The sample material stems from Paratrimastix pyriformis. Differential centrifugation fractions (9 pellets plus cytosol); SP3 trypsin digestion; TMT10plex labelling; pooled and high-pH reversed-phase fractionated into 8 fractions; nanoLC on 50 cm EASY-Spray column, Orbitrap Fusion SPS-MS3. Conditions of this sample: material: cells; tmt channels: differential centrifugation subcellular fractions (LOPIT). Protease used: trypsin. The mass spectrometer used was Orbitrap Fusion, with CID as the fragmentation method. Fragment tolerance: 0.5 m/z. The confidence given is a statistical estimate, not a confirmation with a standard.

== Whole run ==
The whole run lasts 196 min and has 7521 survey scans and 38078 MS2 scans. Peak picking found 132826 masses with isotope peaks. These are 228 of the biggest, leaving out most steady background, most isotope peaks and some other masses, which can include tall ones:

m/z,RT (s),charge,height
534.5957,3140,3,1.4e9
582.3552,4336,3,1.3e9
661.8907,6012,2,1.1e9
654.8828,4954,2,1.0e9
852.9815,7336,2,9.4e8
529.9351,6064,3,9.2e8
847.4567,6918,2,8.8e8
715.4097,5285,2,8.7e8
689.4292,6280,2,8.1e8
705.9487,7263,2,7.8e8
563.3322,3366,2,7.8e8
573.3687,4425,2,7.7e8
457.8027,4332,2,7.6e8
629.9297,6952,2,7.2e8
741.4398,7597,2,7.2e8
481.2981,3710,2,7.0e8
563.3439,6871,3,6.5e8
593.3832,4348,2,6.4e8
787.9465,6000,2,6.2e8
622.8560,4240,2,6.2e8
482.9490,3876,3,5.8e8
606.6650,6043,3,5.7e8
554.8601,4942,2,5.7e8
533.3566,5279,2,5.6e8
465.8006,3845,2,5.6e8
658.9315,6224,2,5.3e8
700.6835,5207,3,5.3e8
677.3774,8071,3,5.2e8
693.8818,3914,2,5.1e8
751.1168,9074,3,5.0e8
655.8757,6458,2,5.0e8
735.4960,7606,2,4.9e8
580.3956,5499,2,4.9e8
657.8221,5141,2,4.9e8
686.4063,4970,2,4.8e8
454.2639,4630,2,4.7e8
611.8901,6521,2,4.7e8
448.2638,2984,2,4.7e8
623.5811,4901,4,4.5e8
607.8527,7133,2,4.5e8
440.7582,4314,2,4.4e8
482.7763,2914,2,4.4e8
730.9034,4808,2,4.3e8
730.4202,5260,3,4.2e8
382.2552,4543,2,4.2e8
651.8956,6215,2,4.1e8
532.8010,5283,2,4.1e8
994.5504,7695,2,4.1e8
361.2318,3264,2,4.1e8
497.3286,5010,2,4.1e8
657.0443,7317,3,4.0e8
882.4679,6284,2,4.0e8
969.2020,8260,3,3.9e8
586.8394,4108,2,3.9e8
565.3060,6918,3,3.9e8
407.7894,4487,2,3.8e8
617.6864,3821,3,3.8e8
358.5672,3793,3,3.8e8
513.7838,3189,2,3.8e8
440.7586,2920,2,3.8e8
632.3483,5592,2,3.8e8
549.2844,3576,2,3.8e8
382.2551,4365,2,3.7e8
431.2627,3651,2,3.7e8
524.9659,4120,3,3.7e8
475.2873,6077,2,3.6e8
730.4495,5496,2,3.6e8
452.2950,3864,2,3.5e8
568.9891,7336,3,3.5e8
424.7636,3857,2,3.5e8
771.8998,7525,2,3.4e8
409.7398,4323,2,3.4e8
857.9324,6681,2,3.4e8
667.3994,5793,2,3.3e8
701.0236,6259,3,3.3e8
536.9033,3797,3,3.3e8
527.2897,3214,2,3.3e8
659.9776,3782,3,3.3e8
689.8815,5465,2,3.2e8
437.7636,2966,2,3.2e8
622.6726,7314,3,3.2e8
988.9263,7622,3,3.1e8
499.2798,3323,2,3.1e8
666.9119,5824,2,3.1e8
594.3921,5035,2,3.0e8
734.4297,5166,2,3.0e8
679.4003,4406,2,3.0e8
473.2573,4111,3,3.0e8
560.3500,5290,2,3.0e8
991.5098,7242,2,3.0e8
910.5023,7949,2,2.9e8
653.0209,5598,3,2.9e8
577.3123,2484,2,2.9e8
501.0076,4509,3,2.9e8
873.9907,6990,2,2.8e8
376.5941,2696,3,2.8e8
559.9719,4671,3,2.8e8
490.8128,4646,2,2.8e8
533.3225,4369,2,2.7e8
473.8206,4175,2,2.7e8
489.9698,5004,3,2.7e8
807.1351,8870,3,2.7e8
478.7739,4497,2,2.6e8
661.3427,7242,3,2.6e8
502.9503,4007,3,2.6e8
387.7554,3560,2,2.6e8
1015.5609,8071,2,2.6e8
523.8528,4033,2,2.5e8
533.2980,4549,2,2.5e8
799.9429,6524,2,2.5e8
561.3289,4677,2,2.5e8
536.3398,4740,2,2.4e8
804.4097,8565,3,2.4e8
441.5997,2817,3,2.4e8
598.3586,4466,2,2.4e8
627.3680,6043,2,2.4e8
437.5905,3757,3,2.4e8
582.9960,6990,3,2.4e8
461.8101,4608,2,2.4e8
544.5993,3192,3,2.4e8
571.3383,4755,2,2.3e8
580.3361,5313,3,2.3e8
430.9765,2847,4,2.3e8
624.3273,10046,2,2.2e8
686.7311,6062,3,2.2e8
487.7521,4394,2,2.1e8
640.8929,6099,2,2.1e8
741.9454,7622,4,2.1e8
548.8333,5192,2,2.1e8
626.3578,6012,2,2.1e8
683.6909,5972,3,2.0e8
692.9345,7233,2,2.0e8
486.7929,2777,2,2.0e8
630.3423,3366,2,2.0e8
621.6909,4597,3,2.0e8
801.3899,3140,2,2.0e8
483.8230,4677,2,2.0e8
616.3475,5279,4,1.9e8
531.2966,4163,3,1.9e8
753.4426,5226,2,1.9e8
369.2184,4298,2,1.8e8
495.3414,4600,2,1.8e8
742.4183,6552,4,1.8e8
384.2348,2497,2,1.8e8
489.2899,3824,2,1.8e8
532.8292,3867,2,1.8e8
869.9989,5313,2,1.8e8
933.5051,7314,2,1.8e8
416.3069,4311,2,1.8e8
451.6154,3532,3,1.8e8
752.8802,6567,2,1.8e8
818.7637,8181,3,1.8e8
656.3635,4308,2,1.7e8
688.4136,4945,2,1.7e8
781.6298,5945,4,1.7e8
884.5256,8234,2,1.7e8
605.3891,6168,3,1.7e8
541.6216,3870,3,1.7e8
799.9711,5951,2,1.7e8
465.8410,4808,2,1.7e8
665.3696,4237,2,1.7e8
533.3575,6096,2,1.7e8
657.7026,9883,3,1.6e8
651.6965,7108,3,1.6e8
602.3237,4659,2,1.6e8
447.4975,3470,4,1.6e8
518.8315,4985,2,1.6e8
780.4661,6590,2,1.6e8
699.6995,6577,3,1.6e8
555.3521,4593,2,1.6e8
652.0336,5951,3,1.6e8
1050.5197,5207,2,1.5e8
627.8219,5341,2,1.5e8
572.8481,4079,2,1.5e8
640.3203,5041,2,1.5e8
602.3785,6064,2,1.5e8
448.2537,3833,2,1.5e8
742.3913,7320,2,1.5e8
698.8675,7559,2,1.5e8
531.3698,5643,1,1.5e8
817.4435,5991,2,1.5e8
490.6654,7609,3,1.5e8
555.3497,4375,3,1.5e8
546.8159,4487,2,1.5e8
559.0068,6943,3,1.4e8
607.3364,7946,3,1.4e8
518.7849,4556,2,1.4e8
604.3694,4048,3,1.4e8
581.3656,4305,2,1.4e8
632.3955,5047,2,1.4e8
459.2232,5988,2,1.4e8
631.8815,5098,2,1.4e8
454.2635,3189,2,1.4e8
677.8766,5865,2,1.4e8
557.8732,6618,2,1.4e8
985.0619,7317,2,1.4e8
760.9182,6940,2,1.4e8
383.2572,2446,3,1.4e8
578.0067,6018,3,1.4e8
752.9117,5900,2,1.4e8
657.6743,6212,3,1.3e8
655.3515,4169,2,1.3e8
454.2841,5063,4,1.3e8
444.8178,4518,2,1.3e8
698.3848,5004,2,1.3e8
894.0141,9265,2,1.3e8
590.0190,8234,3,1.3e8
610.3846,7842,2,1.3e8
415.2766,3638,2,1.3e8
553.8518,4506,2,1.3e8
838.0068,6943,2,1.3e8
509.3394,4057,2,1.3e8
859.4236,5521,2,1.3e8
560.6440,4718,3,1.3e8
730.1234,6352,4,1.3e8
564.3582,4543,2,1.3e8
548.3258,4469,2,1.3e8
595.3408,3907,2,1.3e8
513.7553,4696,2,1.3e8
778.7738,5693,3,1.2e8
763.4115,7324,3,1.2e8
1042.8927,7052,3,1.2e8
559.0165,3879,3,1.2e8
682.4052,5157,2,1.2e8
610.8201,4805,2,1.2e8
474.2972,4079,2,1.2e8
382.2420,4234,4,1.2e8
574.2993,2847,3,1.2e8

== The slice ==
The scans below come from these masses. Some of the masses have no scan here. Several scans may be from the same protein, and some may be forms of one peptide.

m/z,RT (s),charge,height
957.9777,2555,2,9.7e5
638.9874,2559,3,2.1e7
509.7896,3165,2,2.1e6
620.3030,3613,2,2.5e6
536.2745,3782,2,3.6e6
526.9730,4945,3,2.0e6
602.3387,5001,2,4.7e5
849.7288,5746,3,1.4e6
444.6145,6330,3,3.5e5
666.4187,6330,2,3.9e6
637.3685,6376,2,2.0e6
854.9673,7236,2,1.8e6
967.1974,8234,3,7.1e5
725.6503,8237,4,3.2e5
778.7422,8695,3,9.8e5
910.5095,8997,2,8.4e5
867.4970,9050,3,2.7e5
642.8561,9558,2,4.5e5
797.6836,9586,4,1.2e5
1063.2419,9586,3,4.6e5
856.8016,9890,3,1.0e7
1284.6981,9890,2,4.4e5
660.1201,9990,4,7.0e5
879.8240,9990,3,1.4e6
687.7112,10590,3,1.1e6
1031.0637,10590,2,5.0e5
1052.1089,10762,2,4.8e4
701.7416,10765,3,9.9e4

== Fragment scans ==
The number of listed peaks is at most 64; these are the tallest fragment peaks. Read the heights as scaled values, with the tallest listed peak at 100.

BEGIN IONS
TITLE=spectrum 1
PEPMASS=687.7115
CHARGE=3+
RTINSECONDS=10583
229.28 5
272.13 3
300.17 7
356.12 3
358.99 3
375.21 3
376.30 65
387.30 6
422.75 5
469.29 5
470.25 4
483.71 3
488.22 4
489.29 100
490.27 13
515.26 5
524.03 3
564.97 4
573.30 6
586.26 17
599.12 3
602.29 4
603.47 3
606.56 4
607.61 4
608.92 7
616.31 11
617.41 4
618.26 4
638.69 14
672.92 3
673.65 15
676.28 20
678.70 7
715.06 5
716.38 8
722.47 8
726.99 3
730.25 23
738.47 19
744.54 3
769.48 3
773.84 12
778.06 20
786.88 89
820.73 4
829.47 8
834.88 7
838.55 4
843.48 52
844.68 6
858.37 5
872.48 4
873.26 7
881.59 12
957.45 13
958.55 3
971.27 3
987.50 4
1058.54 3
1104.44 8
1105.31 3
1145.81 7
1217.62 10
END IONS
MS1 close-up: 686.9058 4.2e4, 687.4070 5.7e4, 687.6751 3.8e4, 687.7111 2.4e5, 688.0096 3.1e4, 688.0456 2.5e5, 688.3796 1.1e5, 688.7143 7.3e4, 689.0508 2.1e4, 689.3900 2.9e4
What each peak is: 376.30 (y1 +K[TMT6plex]); 489.29 (y2 +L); 602.29 (y3 +L); 716.38 (y4 +N); 738.47 (y10^2); 773.84 (y11^2 +A); 881.59 (y13^2 +SQ); 300.17 (b3 +[Acetyl]-SGL); 387.30 (b4 +S); 515.26 (b5 +Q); 586.26 (b6 +A); 1104.44 (b10); 1217.62 (b11 +I); 730.25 (b13^2 +QN); 786.88 (b14^2 +L); 843.48 (b15^2 +L); 778.06 (b14-18^2); 272.13 (a3); 673.65 (b12^2 or y9^2); 957.45 (b9 or y6); 490.27 (y2 M+1); 1105.31 (b10 M+1)
Match: [Acetyl]-SGLSQAENQFIQNLLK[TMT6plex], probability 0.99

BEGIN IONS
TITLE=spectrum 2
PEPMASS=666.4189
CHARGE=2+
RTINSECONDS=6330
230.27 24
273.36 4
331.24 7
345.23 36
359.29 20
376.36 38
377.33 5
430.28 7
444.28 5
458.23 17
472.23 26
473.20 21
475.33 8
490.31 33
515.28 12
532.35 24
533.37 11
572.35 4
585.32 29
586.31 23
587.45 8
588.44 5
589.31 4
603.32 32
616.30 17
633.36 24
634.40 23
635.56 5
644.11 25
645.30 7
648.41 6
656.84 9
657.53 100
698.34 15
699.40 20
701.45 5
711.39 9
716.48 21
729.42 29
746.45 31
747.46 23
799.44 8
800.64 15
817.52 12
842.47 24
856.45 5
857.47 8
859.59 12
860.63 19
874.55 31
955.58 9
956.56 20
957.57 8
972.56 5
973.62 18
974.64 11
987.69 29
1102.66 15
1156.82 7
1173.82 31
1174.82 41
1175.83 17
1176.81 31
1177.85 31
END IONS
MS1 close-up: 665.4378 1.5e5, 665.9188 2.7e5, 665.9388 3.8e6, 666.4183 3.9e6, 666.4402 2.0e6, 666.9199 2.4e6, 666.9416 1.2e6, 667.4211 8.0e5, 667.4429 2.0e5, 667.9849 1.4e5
What each peak is: 376.36 (y1 +K[TMT6plex]); 490.31 (y2 +N); 603.32 (y3 +I); 716.48 (y4 +L); 817.52 (y5 +T); 874.55 (y6 +G); 987.69 (y7 +L); 345.23 (b1 +[TMT6plex]-D); 458.23 (b2 +L); 515.28 (b3 +G); 616.30 (b4 +T); 729.42 (b5 +L); 842.47 (b6 +I); 956.56 (b7 +N); 472.23 (y2-18); 585.32 (y3-18); 856.45 (y6-18); 857.47 (y6-17); 711.39 (b5-18); 430.28 (a2); 701.45 (a5); 657.53 (p-18^2); 377.33 (y1 M+1); 957.57 (b7 M+1)
Match: [TMT6plex]-DLGTLINK[TMT6plex], probability 0.99

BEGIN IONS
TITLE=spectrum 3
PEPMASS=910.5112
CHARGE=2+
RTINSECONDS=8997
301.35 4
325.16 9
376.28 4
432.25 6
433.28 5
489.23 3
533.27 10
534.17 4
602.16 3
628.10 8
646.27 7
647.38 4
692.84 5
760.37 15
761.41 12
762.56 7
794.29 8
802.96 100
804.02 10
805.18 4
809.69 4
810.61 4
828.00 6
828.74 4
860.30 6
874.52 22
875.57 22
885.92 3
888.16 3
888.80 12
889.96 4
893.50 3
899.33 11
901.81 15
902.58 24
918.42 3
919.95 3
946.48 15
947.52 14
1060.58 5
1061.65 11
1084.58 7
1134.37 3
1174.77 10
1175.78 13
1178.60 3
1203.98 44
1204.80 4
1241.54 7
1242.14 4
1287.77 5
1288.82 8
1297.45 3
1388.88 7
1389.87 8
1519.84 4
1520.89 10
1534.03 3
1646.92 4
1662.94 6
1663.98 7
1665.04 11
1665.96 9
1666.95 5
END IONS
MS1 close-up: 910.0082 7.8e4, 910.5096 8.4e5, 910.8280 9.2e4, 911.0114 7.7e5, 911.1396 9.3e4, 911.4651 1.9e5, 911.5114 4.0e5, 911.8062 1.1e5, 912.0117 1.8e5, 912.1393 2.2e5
What each peak is: 874.52 (y7); 1060.58 (y8 +W); 1174.77 (y9 +N); 1287.77 (y10 +L); 1388.88 (y11 +T); 1519.84 (y12 +M); 432.25 (b2 +[TMT6plex]-AM); 533.27 (b3 +T); 646.27 (b4 +L); 760.37 (b5 +N); 946.48 (b6 +W); 918.42 (a6); 901.81 (p-18^2); 534.17 (b3 M+1)
Match: [TMT6plex]-AMTLNWPQTFLLR, probability 0.80; else something else, probability 0.20

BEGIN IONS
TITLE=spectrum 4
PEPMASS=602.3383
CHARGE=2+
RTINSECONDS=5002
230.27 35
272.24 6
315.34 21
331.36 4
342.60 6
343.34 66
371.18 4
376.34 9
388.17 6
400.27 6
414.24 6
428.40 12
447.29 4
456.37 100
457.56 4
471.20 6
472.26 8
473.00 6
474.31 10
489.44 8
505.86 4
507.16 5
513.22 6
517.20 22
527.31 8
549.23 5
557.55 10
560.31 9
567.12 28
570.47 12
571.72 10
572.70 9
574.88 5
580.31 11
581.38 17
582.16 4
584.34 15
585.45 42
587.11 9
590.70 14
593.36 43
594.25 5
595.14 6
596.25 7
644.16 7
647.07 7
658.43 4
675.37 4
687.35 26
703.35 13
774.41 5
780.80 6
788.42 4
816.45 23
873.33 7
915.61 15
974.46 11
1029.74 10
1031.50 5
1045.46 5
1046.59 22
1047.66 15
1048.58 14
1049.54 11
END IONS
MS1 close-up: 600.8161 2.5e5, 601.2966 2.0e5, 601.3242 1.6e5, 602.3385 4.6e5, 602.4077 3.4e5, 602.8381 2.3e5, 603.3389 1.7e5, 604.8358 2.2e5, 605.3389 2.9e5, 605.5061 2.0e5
What each peak is: 687.35 (y6); 331.36 (b1 +[TMT6plex]-T); 517.20 (b3 +GE); 703.35 (b4 +W); 915.61 (b6 +IV); 428.40 (y8-18^2); 675.37 (a4); 788.42 (a5); 816.45 (y7 or b5); 593.36 (p-18^2)
Match: [TMT6plex]-TGEWIVGGR, probability 0.99

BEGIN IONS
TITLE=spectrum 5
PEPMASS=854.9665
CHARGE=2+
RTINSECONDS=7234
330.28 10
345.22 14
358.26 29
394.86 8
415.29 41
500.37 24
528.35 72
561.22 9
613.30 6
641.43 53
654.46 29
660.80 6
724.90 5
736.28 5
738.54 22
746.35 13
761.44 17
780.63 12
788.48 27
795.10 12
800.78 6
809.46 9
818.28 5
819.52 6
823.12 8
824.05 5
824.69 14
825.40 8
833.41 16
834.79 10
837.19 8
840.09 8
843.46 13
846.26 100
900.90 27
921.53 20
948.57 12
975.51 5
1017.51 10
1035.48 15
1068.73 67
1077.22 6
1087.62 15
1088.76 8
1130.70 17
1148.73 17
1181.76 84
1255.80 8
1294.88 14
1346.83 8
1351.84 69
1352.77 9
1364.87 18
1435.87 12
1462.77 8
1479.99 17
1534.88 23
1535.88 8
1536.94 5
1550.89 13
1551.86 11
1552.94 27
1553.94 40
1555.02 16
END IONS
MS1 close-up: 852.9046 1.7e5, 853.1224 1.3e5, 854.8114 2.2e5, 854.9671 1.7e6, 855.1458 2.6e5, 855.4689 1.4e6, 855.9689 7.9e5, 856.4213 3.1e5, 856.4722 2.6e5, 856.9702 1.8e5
What each peak is: 345.22 (y3 +AVR); 561.22 (y5 +SE); 761.44 (y7 +SI); 921.53 (y8 +C[Carbamidomethyl]); 1068.73 (y9 +F); 1181.76 (y10 +I); 1351.84 (y12 +GI); 358.26 (b1 +[TMT6plex]-Q); 415.29 (b2 +G); 528.35 (b3 +I); 641.43 (b4 +I); 788.48 (b5 +F); 948.57 (b6 +C[Carbamidomethyl]); 1035.48 (b7 +S); 1148.73 (b8 +I); 1364.87 (b10 +SE); 1435.87 (b11 +A); 1534.88 (b12 +V); 1017.51 (b7-18); 1130.70 (b8-18); 1346.83 (b10-18); 330.28 (a1); 500.37 (a3); 846.26 (p-18^2); 1352.77 (y12 M+1); 1535.88 (b12 M+1)
Match: [TMT6plex]-QGIIFC[Carbamidomethyl]SISEAVR, probability 0.99

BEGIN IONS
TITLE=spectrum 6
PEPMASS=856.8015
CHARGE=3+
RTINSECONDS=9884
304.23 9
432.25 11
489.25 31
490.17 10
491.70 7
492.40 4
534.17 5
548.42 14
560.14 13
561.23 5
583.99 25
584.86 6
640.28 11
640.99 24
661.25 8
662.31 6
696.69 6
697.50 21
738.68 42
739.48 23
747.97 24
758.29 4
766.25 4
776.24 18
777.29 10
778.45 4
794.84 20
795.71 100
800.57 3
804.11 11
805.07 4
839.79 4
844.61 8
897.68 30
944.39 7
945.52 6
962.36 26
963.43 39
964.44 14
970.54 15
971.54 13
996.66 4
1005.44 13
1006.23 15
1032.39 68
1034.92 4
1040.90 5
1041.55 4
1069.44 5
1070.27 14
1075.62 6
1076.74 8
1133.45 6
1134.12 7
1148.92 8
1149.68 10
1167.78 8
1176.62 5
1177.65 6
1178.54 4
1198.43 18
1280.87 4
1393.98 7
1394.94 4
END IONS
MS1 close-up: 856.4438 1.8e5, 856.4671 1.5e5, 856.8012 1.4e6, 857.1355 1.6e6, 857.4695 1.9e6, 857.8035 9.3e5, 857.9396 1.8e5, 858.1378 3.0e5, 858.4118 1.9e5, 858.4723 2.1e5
What each peak is: 304.23 (y2 +ER); 432.25 (y3 +Q); 489.25 (y4 +G); 560.14 (y5 +A); 661.25 (y6 +T); 776.24 (y7 +D); 962.36 (y8 +W); 1075.62 (y9 +L); 1176.62 (y10 +T); 970.54 (b7); 583.99 (b9^2 +PV); 640.28 (b10^2 +L); 804.11 (b13^2 +LTL); 1005.44 (b16^2 +WDT); 758.29 (y7-18); 944.39 (y8-18); 1149.68 (b9-17); 738.68 (b12-18^2); 794.84 (b13-18^2); 490.17 (y4 M+1); 561.23 (y5 M+1); 777.29 (y7 M+1)
Match: [TMT6plex]-AVVIDDQPVLLTLWDTAGQER, probability 0.99

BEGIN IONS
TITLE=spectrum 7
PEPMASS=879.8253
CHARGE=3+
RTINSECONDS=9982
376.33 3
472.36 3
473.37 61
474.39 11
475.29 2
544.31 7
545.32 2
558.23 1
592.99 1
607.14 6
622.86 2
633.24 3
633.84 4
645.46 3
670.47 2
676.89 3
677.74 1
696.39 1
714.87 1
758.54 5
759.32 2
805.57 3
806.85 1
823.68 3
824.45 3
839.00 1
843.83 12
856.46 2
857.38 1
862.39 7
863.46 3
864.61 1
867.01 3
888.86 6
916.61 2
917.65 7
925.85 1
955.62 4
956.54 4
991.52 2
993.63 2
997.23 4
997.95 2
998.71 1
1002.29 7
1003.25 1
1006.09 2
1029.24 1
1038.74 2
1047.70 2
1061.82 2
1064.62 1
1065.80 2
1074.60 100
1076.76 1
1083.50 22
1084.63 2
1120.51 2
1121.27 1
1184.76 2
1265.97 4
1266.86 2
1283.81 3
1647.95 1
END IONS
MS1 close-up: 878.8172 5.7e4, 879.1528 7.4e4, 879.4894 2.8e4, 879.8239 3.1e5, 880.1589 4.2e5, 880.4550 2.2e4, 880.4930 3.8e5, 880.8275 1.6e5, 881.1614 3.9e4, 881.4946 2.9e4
What each peak is: 376.33 (y1 +K[TMT6plex]); 473.37 (y2 +P); 544.31 (y3 +A); 645.46 (y4 +T); 805.57 (y5 +C[Carbamidomethyl]); 862.39 (y6 +G); 991.52 (y7 +E); 670.47 (b4); 955.62 (b7 +ADV); 1184.76 (b10 +GAT); 1283.81 (b11 +V); 997.23 (b17^2); 1047.70 (b18^2 +T); 676.89 (b12-18^2); 758.54 (b13-18^2); 1038.74 (b18-18^2); 1083.50 (b19^2 or b9); 474.39 (y2 M+1); 545.32 (y3 M+1); 863.46 (y6 M+1)
Match: [TMT6plex]-TLLIADVGATVSYLEGC[Carbamidomethyl]TAPK[TMT6plex], probability 0.99

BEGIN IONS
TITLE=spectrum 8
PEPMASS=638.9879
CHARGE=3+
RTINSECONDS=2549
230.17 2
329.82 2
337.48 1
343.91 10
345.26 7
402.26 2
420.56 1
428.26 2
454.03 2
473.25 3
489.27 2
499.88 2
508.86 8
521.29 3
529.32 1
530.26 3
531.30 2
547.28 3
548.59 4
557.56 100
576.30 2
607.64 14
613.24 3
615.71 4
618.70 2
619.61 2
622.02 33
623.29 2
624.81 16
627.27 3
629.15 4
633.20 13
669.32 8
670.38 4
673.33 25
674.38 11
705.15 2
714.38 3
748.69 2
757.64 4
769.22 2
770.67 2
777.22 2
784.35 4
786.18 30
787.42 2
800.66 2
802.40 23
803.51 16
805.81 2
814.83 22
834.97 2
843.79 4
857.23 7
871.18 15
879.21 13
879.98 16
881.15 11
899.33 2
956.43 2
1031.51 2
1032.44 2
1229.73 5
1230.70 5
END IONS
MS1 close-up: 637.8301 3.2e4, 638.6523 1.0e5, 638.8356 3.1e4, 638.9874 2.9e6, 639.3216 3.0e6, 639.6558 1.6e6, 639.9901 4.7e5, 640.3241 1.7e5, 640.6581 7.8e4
What each peak is: 673.33 (y7); 802.40 (y8 +E); 1031.51 (y11 +GGD); 1229.73 (y13 +PT); 473.25 (b3 +[TMT6plex]-DGA); 530.26 (b4 +G); 343.91 (b5^2 +R); 557.56 (b10^2); 622.02 (b11^2 +E); 814.83 (b16^2); 871.18 (b17^2 +L); 784.35 (y8-18); 669.32 (b5-17); 786.18 (y17^2 or b15^2); 633.20 (p-18^3); 531.30 (b4 M+1); 674.38 (y7 M+1)
Match: [TMT6plex]-DGAGRPTGGDEPSSGGLR, probability 0.99

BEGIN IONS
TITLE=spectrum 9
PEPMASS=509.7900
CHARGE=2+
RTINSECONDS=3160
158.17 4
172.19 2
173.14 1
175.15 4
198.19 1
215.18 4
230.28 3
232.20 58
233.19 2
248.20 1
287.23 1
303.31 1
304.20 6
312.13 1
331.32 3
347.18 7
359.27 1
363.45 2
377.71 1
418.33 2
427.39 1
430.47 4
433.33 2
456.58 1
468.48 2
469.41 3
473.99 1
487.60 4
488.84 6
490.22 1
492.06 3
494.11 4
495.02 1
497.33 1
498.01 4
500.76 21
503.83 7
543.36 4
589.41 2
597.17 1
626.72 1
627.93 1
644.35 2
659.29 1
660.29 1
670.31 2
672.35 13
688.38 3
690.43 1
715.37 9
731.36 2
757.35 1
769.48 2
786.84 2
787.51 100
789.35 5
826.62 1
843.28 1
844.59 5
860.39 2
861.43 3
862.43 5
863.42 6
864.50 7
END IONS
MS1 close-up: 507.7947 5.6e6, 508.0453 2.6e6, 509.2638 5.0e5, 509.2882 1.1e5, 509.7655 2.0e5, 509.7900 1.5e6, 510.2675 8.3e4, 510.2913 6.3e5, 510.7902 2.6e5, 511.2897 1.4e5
What each peak is: 175.15 (y1 +R); 232.20 (y2 +G); 347.18 (y3 +D); 688.38 (y6 +VLE); 331.32 (b1 +[TMT6plex]-T); 430.47 (b2 +V); 543.36 (b3 +L); 672.35 (b4 +E); 787.51 (b5 +D); 844.59 (b6 +G); 158.17 (y1-17); 215.18 (y2-17); 500.76 (p-18^2)
Match: [TMT6plex]-TVLEDGR, probability 0.98

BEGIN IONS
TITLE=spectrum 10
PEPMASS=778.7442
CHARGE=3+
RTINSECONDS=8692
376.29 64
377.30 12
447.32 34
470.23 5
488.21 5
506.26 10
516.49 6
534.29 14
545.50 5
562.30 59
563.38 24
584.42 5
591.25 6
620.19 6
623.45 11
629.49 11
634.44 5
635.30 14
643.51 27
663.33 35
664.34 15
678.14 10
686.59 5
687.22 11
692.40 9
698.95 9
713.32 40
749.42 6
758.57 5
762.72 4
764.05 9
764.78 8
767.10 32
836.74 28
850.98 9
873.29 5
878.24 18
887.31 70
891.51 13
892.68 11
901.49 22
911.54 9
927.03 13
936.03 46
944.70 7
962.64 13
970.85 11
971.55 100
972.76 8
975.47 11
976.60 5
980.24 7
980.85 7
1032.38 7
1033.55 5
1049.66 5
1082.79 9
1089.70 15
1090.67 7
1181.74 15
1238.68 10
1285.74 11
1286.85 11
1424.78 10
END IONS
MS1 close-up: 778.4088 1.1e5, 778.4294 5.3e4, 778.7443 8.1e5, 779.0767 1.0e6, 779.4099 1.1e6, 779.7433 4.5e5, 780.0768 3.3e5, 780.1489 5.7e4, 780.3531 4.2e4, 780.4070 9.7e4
What each peak is: 376.29 (y1 +K[TMT6plex]); 562.30 (y2 +W); 663.33 (y3 +T); 891.51 (y5 +DL); 962.64 (y6 +A); 1049.66 (y7 +S); 623.45 (y9^2 +PV); 506.26 (b2 +[TMT6plex]-FE); 692.40 (b3 +W); 749.42 (b4 +G); 975.47 (b6 +PE); 1032.38 (b7 +G); 1089.70 (b8 +G); 1285.74 (b10 +PV); 643.51 (b10^2); 687.22 (b11^2 +S); 836.74 (b14^2 +ADL); 887.31 (b15^2 +T); 758.57 (y4-18); 944.70 (y6-18); 634.44 (b10-18^2); 678.14 (b11-18^2); 713.32 (b12-18^2); 878.24 (b15-18^2); 563.38 (y2 M+1); 976.60 (b6 M+1); 1033.55 (b7 M+1); 1090.67 (b8 M+1); 1286.85 (b10 M+1)
Match: [TMT6plex]-FEWGPEGGPVSADLTWK[TMT6plex], probability 0.99

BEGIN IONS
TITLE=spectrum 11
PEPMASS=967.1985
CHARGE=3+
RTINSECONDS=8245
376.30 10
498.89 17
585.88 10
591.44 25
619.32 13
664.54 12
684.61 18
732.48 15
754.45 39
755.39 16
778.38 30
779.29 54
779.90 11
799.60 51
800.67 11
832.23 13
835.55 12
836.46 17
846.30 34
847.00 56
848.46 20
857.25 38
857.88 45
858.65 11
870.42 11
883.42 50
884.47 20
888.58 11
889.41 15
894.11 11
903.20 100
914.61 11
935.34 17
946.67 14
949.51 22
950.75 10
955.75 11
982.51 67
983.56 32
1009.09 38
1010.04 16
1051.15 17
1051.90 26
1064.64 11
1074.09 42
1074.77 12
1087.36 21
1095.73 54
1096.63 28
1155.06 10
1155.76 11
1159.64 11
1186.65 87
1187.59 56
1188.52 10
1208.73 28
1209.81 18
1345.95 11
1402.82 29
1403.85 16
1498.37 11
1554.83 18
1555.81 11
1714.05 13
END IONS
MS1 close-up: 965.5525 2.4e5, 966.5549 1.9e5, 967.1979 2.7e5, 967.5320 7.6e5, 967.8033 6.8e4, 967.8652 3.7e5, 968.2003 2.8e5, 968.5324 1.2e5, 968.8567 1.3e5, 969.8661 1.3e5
What each peak is: 376.30 (y1 +K[TMT6plex]); 591.44 (y3 +SQ); 754.45 (y4 +Y); 883.42 (y5 +E); 982.51 (y6 +V); 1095.73 (y7 +I); 1208.73 (y8 +L); 1402.82 (y10 +GH); 1714.05 (y13 +PTI); 857.88 (y13^2); 1051.15 (y17^2); 799.60 (b6); 870.42 (b7 +A); 1186.65 (b10 +C[Carbamidomethyl]GV); 1554.83 (b14); 778.38 (b14^2); 846.30 (b15^2 +H); 903.20 (b16^2 +L); 1009.09 (b18^2 +IV); 1155.06 (b20^2 +EY); 894.11 (b16-18^2); 1064.64 (b19-18^2); 755.39 (y4 M+1); 800.67 (b6 M+1); 884.47 (y5 M+1); 983.56 (y6 M+1); 1096.63 (y7 M+1); 1187.59 (b10 M+1); 1209.81 (y8 M+1); 1403.85 (y10 M+1); 1555.81 (b14 M+1)
Match: [TMT6plex]-LGNAVDAC[Carbamidomethyl]GVPTIGHLIVEYSQK[TMT6plex], probability 0.99

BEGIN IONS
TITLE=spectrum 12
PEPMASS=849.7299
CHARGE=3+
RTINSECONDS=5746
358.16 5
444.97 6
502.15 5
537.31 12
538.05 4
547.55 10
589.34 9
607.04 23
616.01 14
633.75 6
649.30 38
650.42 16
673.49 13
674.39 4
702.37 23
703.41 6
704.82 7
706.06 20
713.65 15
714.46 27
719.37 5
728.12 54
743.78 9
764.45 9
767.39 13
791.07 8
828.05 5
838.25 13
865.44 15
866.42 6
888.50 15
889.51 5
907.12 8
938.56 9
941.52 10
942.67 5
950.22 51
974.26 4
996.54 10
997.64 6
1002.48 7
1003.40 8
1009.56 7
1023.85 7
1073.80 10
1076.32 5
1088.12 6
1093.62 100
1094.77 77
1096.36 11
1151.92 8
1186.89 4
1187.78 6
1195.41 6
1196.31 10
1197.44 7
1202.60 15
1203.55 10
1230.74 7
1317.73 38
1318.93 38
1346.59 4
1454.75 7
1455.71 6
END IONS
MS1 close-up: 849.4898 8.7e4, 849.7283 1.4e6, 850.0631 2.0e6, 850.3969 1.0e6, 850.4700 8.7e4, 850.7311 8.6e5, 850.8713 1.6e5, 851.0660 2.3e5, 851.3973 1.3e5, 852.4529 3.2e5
What each peak is: 649.30 (y5); 764.45 (y6 +D); 865.44 (y7 +T); 996.54 (y8 +M); 1093.62 (y9 +P); 547.55 (y9^2); 673.49 (y11^2 +DH); 358.16 (b1 +[TMT6plex]-Q); 589.34 (b3 +AC[Carbamidomethyl]); 702.37 (b4 +L); 888.50 (b5 +W); 1002.48 (b6 +N); 537.31 (b7^2 +A); 1202.60 (b8 +E); 1317.73 (b9 +D); 1454.75 (b10 +H); 728.12 (b10^2); 950.22 (b14^2); 607.04 (y10-18^2); 767.39 (b11-18^2); 616.01 (y10^2 or y15^3); 650.42 (y5 M+1); 703.41 (b4 M+1); 866.42 (y7 M+1); 889.51 (b5 M+1); 997.64 (y8 M+1); 1094.77 (y9 M+1); 1203.55 (b8 M+1); 1318.93 (b9 M+1); 1455.71 (b10 M+1)
Match: [TMT6plex]-QAC[Carbamidomethyl]LWNAEDHPMTDFQQAR, probability 0.99

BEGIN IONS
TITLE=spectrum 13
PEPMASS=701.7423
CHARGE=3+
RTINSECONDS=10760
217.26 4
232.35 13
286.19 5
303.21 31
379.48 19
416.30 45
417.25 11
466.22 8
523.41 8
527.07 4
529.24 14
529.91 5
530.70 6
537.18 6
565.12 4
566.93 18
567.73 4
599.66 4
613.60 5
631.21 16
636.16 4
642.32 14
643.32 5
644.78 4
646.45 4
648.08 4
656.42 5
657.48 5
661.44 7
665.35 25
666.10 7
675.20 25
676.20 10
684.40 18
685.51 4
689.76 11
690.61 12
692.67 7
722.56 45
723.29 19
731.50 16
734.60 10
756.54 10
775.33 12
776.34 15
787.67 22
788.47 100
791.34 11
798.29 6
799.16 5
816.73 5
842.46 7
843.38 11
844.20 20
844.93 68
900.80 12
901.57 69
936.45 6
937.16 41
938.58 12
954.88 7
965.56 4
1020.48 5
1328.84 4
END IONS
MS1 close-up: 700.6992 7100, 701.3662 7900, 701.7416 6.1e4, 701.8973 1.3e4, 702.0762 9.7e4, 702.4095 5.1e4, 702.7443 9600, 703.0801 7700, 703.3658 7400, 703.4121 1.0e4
What each peak is: 232.35 (y2 +GR); 303.21 (y3 +A); 416.30 (y4 +L); 529.24 (y5 +L); 642.32 (y6 +L); 842.46 (y8 +SL); 1328.84 (y12); 665.35 (y12^2); 775.33 (b5); 566.93 (b8^2 +PFL); 631.21 (b9^2 +E); 675.20 (b10^2 +S); 731.50 (b11^2 +L); 844.93 (b13^2 +LL); 900.80 (b14^2 +L); 936.45 (b15^2 +A); 286.19 (y3-17); 722.56 (b11-18^2); 417.25 (y4 M+1); 643.32 (y6 M+1)
Match: [TMT6plex]-VPM[Oxidation]TTPFLESLLLLAGR, probability 0.90

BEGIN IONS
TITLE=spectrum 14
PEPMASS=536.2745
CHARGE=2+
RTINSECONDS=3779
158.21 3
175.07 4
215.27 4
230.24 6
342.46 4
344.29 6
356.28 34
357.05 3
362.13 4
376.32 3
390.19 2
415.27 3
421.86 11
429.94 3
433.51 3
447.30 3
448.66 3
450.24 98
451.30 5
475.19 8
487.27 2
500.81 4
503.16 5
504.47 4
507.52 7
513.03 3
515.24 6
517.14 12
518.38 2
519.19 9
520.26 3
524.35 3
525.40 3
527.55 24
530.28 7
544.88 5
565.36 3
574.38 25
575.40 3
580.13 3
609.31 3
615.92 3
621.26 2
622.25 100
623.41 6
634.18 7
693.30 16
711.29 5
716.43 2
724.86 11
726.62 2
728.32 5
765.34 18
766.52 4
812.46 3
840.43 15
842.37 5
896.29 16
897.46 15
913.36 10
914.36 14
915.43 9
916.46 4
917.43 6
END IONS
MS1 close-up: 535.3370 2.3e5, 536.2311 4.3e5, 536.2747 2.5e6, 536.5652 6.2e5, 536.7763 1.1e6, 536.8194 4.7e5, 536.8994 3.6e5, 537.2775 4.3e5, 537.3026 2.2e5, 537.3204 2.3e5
What each peak is: 175.07 (y1 +R); 450.24 (y4 +AFG); 565.36 (y5 +D); 728.32 (y6 +Y); 344.29 (b1 +[TMT6plex]-N); 622.25 (b3 +YD); 693.30 (b4 +A); 840.43 (b5 +F); 897.46 (b6 +G); 711.29 (y6-17); 812.46 (a5); 527.55 (p-18^2); 451.30 (y4 M+1); 623.41 (b3 M+1)
Match: [TMT6plex]-NYDAFGR, probability 0.99

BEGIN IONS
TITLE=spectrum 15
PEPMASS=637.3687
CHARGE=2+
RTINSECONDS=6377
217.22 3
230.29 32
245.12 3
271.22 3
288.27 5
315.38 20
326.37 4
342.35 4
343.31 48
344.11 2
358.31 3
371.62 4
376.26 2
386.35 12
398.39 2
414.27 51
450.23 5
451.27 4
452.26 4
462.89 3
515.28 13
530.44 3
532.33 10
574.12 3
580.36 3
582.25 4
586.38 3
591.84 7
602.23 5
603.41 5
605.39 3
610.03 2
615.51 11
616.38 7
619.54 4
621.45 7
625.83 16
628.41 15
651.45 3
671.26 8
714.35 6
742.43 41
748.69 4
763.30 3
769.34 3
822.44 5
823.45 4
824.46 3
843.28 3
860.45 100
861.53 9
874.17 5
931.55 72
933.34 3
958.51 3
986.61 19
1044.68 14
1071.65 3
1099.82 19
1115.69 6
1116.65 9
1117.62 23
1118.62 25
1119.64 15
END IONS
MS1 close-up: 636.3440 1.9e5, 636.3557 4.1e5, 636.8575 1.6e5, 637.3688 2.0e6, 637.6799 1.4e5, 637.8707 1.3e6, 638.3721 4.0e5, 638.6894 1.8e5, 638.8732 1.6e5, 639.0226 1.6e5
What each peak is: 288.27 (y2 +LR); 532.33 (y4 +PF); 860.45 (y7 +PC[Carbamidomethyl]A); 931.55 (y8 +A); 343.31 (b1 +[TMT6plex]-L); 414.27 (b2 +A); 671.26 (b4 +PC[Carbamidomethyl]); 742.43 (b5 +A); 986.61 (b7 +PF); 1099.82 (b8 +L); 271.22 (y2-17); 515.28 (y4-17); 586.38 (y5-17); 315.38 (a1); 386.35 (a2); 958.51 (a7); 1071.65 (a8); 628.41 (p-18^2); 861.53 (y7 M+1)
Match: [TMT6plex]-LAPC[Carbamidomethyl]APFLR, probability 0.99

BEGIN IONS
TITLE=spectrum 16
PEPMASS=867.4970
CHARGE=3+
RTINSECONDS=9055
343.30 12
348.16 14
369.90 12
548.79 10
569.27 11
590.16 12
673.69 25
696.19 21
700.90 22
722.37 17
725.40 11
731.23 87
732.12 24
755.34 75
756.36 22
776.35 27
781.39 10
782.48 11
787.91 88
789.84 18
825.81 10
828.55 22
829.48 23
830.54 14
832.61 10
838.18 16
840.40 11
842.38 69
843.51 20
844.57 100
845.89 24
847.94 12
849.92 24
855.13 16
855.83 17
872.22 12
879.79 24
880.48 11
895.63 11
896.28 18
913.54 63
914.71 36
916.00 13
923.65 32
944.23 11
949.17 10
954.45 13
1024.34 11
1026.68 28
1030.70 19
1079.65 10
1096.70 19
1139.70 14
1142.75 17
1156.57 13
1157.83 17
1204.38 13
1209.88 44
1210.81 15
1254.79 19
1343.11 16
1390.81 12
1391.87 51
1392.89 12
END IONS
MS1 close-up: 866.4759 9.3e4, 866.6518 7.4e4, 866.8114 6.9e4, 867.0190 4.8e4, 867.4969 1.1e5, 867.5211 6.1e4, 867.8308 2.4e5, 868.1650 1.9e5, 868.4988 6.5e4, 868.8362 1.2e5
What each peak is: 755.34 (y7); 842.38 (y8 +S); 913.54 (y9 +A); 1026.68 (y10 +L); 1139.70 (y11 +L); 1254.79 (y12 +D); 1391.87 (y13 +H); 1142.75 (y21^2); 1096.70 (b8); 1209.88 (b9 +L); 731.23 (b11^2 +HD); 787.91 (b12^2 +L); 844.57 (b13^2 +L); 880.48 (b14^2 +A); 1079.65 (b8-17); 843.51 (y8 M+1); 914.71 (y9 M+1); 1210.81 (b9 M+1); 1392.89 (y13 M+1)
Match: [TMT6plex]-SPQLTVQLLHDLLASPGAQNLR, probability 0.99

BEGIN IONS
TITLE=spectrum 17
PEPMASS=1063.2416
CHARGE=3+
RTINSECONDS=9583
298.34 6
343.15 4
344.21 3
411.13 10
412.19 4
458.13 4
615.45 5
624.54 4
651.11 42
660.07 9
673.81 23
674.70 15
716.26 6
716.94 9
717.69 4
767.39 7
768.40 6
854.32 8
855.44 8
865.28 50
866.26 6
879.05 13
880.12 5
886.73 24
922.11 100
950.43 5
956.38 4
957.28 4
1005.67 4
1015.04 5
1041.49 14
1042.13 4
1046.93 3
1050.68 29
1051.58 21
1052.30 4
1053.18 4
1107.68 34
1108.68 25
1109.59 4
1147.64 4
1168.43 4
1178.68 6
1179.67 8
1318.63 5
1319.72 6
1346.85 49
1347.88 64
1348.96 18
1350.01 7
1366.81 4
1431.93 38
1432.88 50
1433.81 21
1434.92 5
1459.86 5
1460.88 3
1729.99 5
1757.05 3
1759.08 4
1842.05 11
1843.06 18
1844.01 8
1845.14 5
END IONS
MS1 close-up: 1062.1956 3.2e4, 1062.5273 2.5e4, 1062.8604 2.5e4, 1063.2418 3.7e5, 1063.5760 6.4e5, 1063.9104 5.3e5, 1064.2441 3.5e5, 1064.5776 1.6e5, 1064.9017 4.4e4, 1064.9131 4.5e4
What each peak is: 767.39 (y7); 1050.68 (y10 +PVS); 1107.68 (y11 +G); 1178.68 (y12 +A); 1346.85 (y14 +PA); 673.81 (y14^2); 1459.86 (y15 +L); 1757.05 (y18 +PEA); 879.05 (y18^2); 886.73 (b6); 1318.63 (b10); 660.07 (b10^2); 1431.93 (b11 +L); 865.28 (b14^2 +PEA); 1842.05 (b15 +L); 1005.67 (b17^2 +PA); 1041.49 (b18^2 +A); 1051.58 (y10 M+1); 1108.68 (y11 M+1); 1460.88 (y15 M+1)
Match: [TMT6plex]-LDVEEAPYTALPEALPAAGPVSPLVDAPR, probability 0.90

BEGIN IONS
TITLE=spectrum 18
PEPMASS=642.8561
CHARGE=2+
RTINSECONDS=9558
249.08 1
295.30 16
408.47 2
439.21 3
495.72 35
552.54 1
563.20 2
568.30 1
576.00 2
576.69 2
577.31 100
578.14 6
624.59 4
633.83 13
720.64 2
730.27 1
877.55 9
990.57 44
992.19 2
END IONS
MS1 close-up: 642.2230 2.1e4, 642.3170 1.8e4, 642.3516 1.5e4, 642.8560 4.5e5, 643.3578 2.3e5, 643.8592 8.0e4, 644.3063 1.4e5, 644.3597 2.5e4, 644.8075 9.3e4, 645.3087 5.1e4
What each peak is: 295.30 (y2 +YL); 408.47 (y3 +L); 877.55 (b6); 990.57 (b7 +L); 633.83 (p-18^2)
Match: [TMT6plex]-NVADTFLYL, probability 0.85; else something else, probability 0.15

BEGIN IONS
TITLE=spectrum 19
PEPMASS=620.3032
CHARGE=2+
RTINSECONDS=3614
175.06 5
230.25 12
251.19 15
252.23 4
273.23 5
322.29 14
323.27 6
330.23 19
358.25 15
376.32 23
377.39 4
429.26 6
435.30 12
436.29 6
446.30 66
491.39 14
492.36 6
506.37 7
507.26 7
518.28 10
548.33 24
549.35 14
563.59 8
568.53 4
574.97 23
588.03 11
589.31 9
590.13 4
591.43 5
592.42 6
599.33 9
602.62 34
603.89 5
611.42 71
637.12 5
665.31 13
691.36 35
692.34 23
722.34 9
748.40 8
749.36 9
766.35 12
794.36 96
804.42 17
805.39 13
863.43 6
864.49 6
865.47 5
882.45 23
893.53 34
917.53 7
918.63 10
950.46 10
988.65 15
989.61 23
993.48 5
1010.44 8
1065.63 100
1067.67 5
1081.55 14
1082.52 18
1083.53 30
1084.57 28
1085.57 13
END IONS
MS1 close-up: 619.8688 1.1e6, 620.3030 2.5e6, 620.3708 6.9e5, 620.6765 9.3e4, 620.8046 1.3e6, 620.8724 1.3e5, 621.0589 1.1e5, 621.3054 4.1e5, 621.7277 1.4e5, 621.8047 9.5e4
What each peak is: 175.06 (y1 +R); 446.30 (y4 +VGD); 722.34 (y6 +FE); 882.45 (y7 +C[Carbamidomethyl]); 358.25 (b1 +[TMT6plex]-Q); 518.28 (b2 +C[Carbamidomethyl]); 665.31 (b3 +F); 794.36 (b4 +E); 893.53 (b5 +V); 950.46 (b6 +G); 1065.63 (b7 +D); 273.23 (y2-17); 429.26 (y4-17); 864.49 (y7-18); 330.23 (y3-17 or a1); 611.42 (p-18^2)
Match: [TMT6plex]-QC[Carbamidomethyl]FEVGDR, probability 0.99

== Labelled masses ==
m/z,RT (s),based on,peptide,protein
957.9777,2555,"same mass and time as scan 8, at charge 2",[TMT6plex]-DGAGRPTGGDEPSSGGLR,Ras-related protein Rab-21 (A0ABQ8UM07)
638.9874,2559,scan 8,[TMT6plex]-DGAGRPTGGDEPSSGGLR,Ras-related protein Rab-21 (A0ABQ8UM07)
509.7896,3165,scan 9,[TMT6plex]-TVLEDGR,Leucine-rich repeat-containing protein 16 (A0ABQ8UF81)
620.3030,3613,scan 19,[TMT6plex]-QC[Carbamidomethyl]FEVGDR,Leucine-rich repeat-containing protein 16 (A0ABQ8UF81)
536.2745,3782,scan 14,[TMT6plex]-NYDAFGR,Uncharacterized protein (A0ABQ8UHT7)
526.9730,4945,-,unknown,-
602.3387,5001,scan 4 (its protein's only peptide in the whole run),[TMT6plex]-TGEWIVGGR,non-specific serine/threonine protein kinase (A0ABQ8UTK6) (rests on one peptide)
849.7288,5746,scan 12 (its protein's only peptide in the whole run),[TMT6plex]-QAC[Carbamidomethyl]LWNAEDHPMTDFQQAR,Ectonucleoside triphosphate diphosphohydrolase 1 (A0ABQ8UH14) (rests on one peptide)
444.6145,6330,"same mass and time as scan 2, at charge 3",[TMT6plex]-DLGTLINK[TMT6plex],Uncharacterized protein (A0ABQ8UHT7)
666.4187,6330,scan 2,[TMT6plex]-DLGTLINK[TMT6plex],Uncharacterized protein (A0ABQ8UHT7)
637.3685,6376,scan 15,[TMT6plex]-LAPC[Carbamidomethyl]APFLR,F-box domain-containing protein (A0ABQ8UY73)
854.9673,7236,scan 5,[TMT6plex]-QGIIFC[Carbamidomethyl]SISEAVR,Iron-sulfur cluster assembly scaffold protein SufB (A0ABQ8UT31)
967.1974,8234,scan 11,[TMT6plex]-LGNAVDAC[Carbamidomethyl]GVPTIGHLIVEYSQK[TMT6plex],Uncharacterized protein (A0ABQ8UHT7)
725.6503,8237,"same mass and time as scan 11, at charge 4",[TMT6plex]-LGNAVDAC[Carbamidomethyl]GVPTIGHLIVEYSQK[TMT6plex],Uncharacterized protein (A0ABQ8UHT7)
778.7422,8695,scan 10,[TMT6plex]-FEWGPEGGPVSADLTWK[TMT6plex],F-box domain-containing protein (A0ABQ8UY73)
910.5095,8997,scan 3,[TMT6plex]-AMTLNWPQTFLLR (uncertain),"Leucine-rich repeat-containing protein 16 (A0ABQ8UF81), if the peptide is right"
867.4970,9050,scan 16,[TMT6plex]-SPQLTVQLLHDLLASPGAQNLR,F-box domain-containing protein (A0ABQ8UY73)
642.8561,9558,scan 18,[TMT6plex]-NVADTFLYL,Ras-related protein Rab-21 (A0ABQ8UM07)
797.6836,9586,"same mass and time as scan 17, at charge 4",[TMT6plex]-LDVEEAPYTALPEALPAAGPVSPLVDAPR,F-box domain-containing protein (A0ABQ8UY73)
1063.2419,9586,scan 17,[TMT6plex]-LDVEEAPYTALPEALPAAGPVSPLVDAPR,F-box domain-containing protein (A0ABQ8UY73)
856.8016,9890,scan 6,[TMT6plex]-AVVIDDQPVLLTLWDTAGQER,Ras-related protein Rab-21 (A0ABQ8UM07)
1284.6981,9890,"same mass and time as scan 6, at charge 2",[TMT6plex]-AVVIDDQPVLLTLWDTAGQER,Ras-related protein Rab-21 (A0ABQ8UM07)
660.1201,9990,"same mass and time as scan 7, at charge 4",[TMT6plex]-TLLIADVGATVSYLEGC[Carbamidomethyl]TAPK[TMT6plex],Iron-sulfur cluster assembly scaffold protein SufB (A0ABQ8UT31)
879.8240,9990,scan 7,[TMT6plex]-TLLIADVGATVSYLEGC[Carbamidomethyl]TAPK[TMT6plex],Iron-sulfur cluster assembly scaffold protein SufB (A0ABQ8UT31)
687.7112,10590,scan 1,[Acetyl]-SGLSQAENQFIQNLLK[TMT6plex],Leucine-rich repeat-containing protein 16 (A0ABQ8UF81)
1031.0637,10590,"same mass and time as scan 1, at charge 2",[Acetyl]-SGLSQAENQFIQNLLK[TMT6plex],Leucine-rich repeat-containing protein 16 (A0ABQ8UF81)
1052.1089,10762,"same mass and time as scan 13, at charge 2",[TMT6plex]-VPM[Oxidation]TTPFLESLLLLAGR,F-box domain-containing protein (A0ABQ8UY73)
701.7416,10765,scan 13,[TMT6plex]-VPM[Oxidation]TTPFLESLLLLAGR,F-box domain-containing protein (A0ABQ8UY73)

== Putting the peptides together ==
- Scans 1, 9 and 19: 3 peptides of Leucine-rich repeat-containing protein 16 (PAPYR_6474, A0ABQ8UF81). These scans cover residues 2-17, 170-177 and 916-922 of its 1009 residues. Scan 3 may belong here too.
- Scans 2, 11 and 14: 3 peptides of Uncharacterized protein (PAPYR_5319, A0ABQ8UHT7). These scans cover residues 428-434, 510-532 and 716-723 of its 887 residues.
- Scans 5 and 7: 2 peptides of Iron-sulfur cluster assembly scaffold protein SufB (PAPYR_903, A0ABQ8UT31). These scans cover residues 181-193 and 257-277 of its 515 residues.
- Scans 6, 8 and 18: 3 peptides of Ras-related protein Rab-21 (PAPYR_3603, A0ABQ8UM07). These scans cover residues 44-64, 152-160 and 169-186 of its 200 residues.
- Scans 10, 13, 15, 16 and 17: 5 peptides of F-box domain-containing protein (PAPYR_1809, A0ABQ8UY73). These scans cover residues 571-587, 1034-1062, 1530-1551, 1730-1746 and 1784-1792 of its 1918 residues.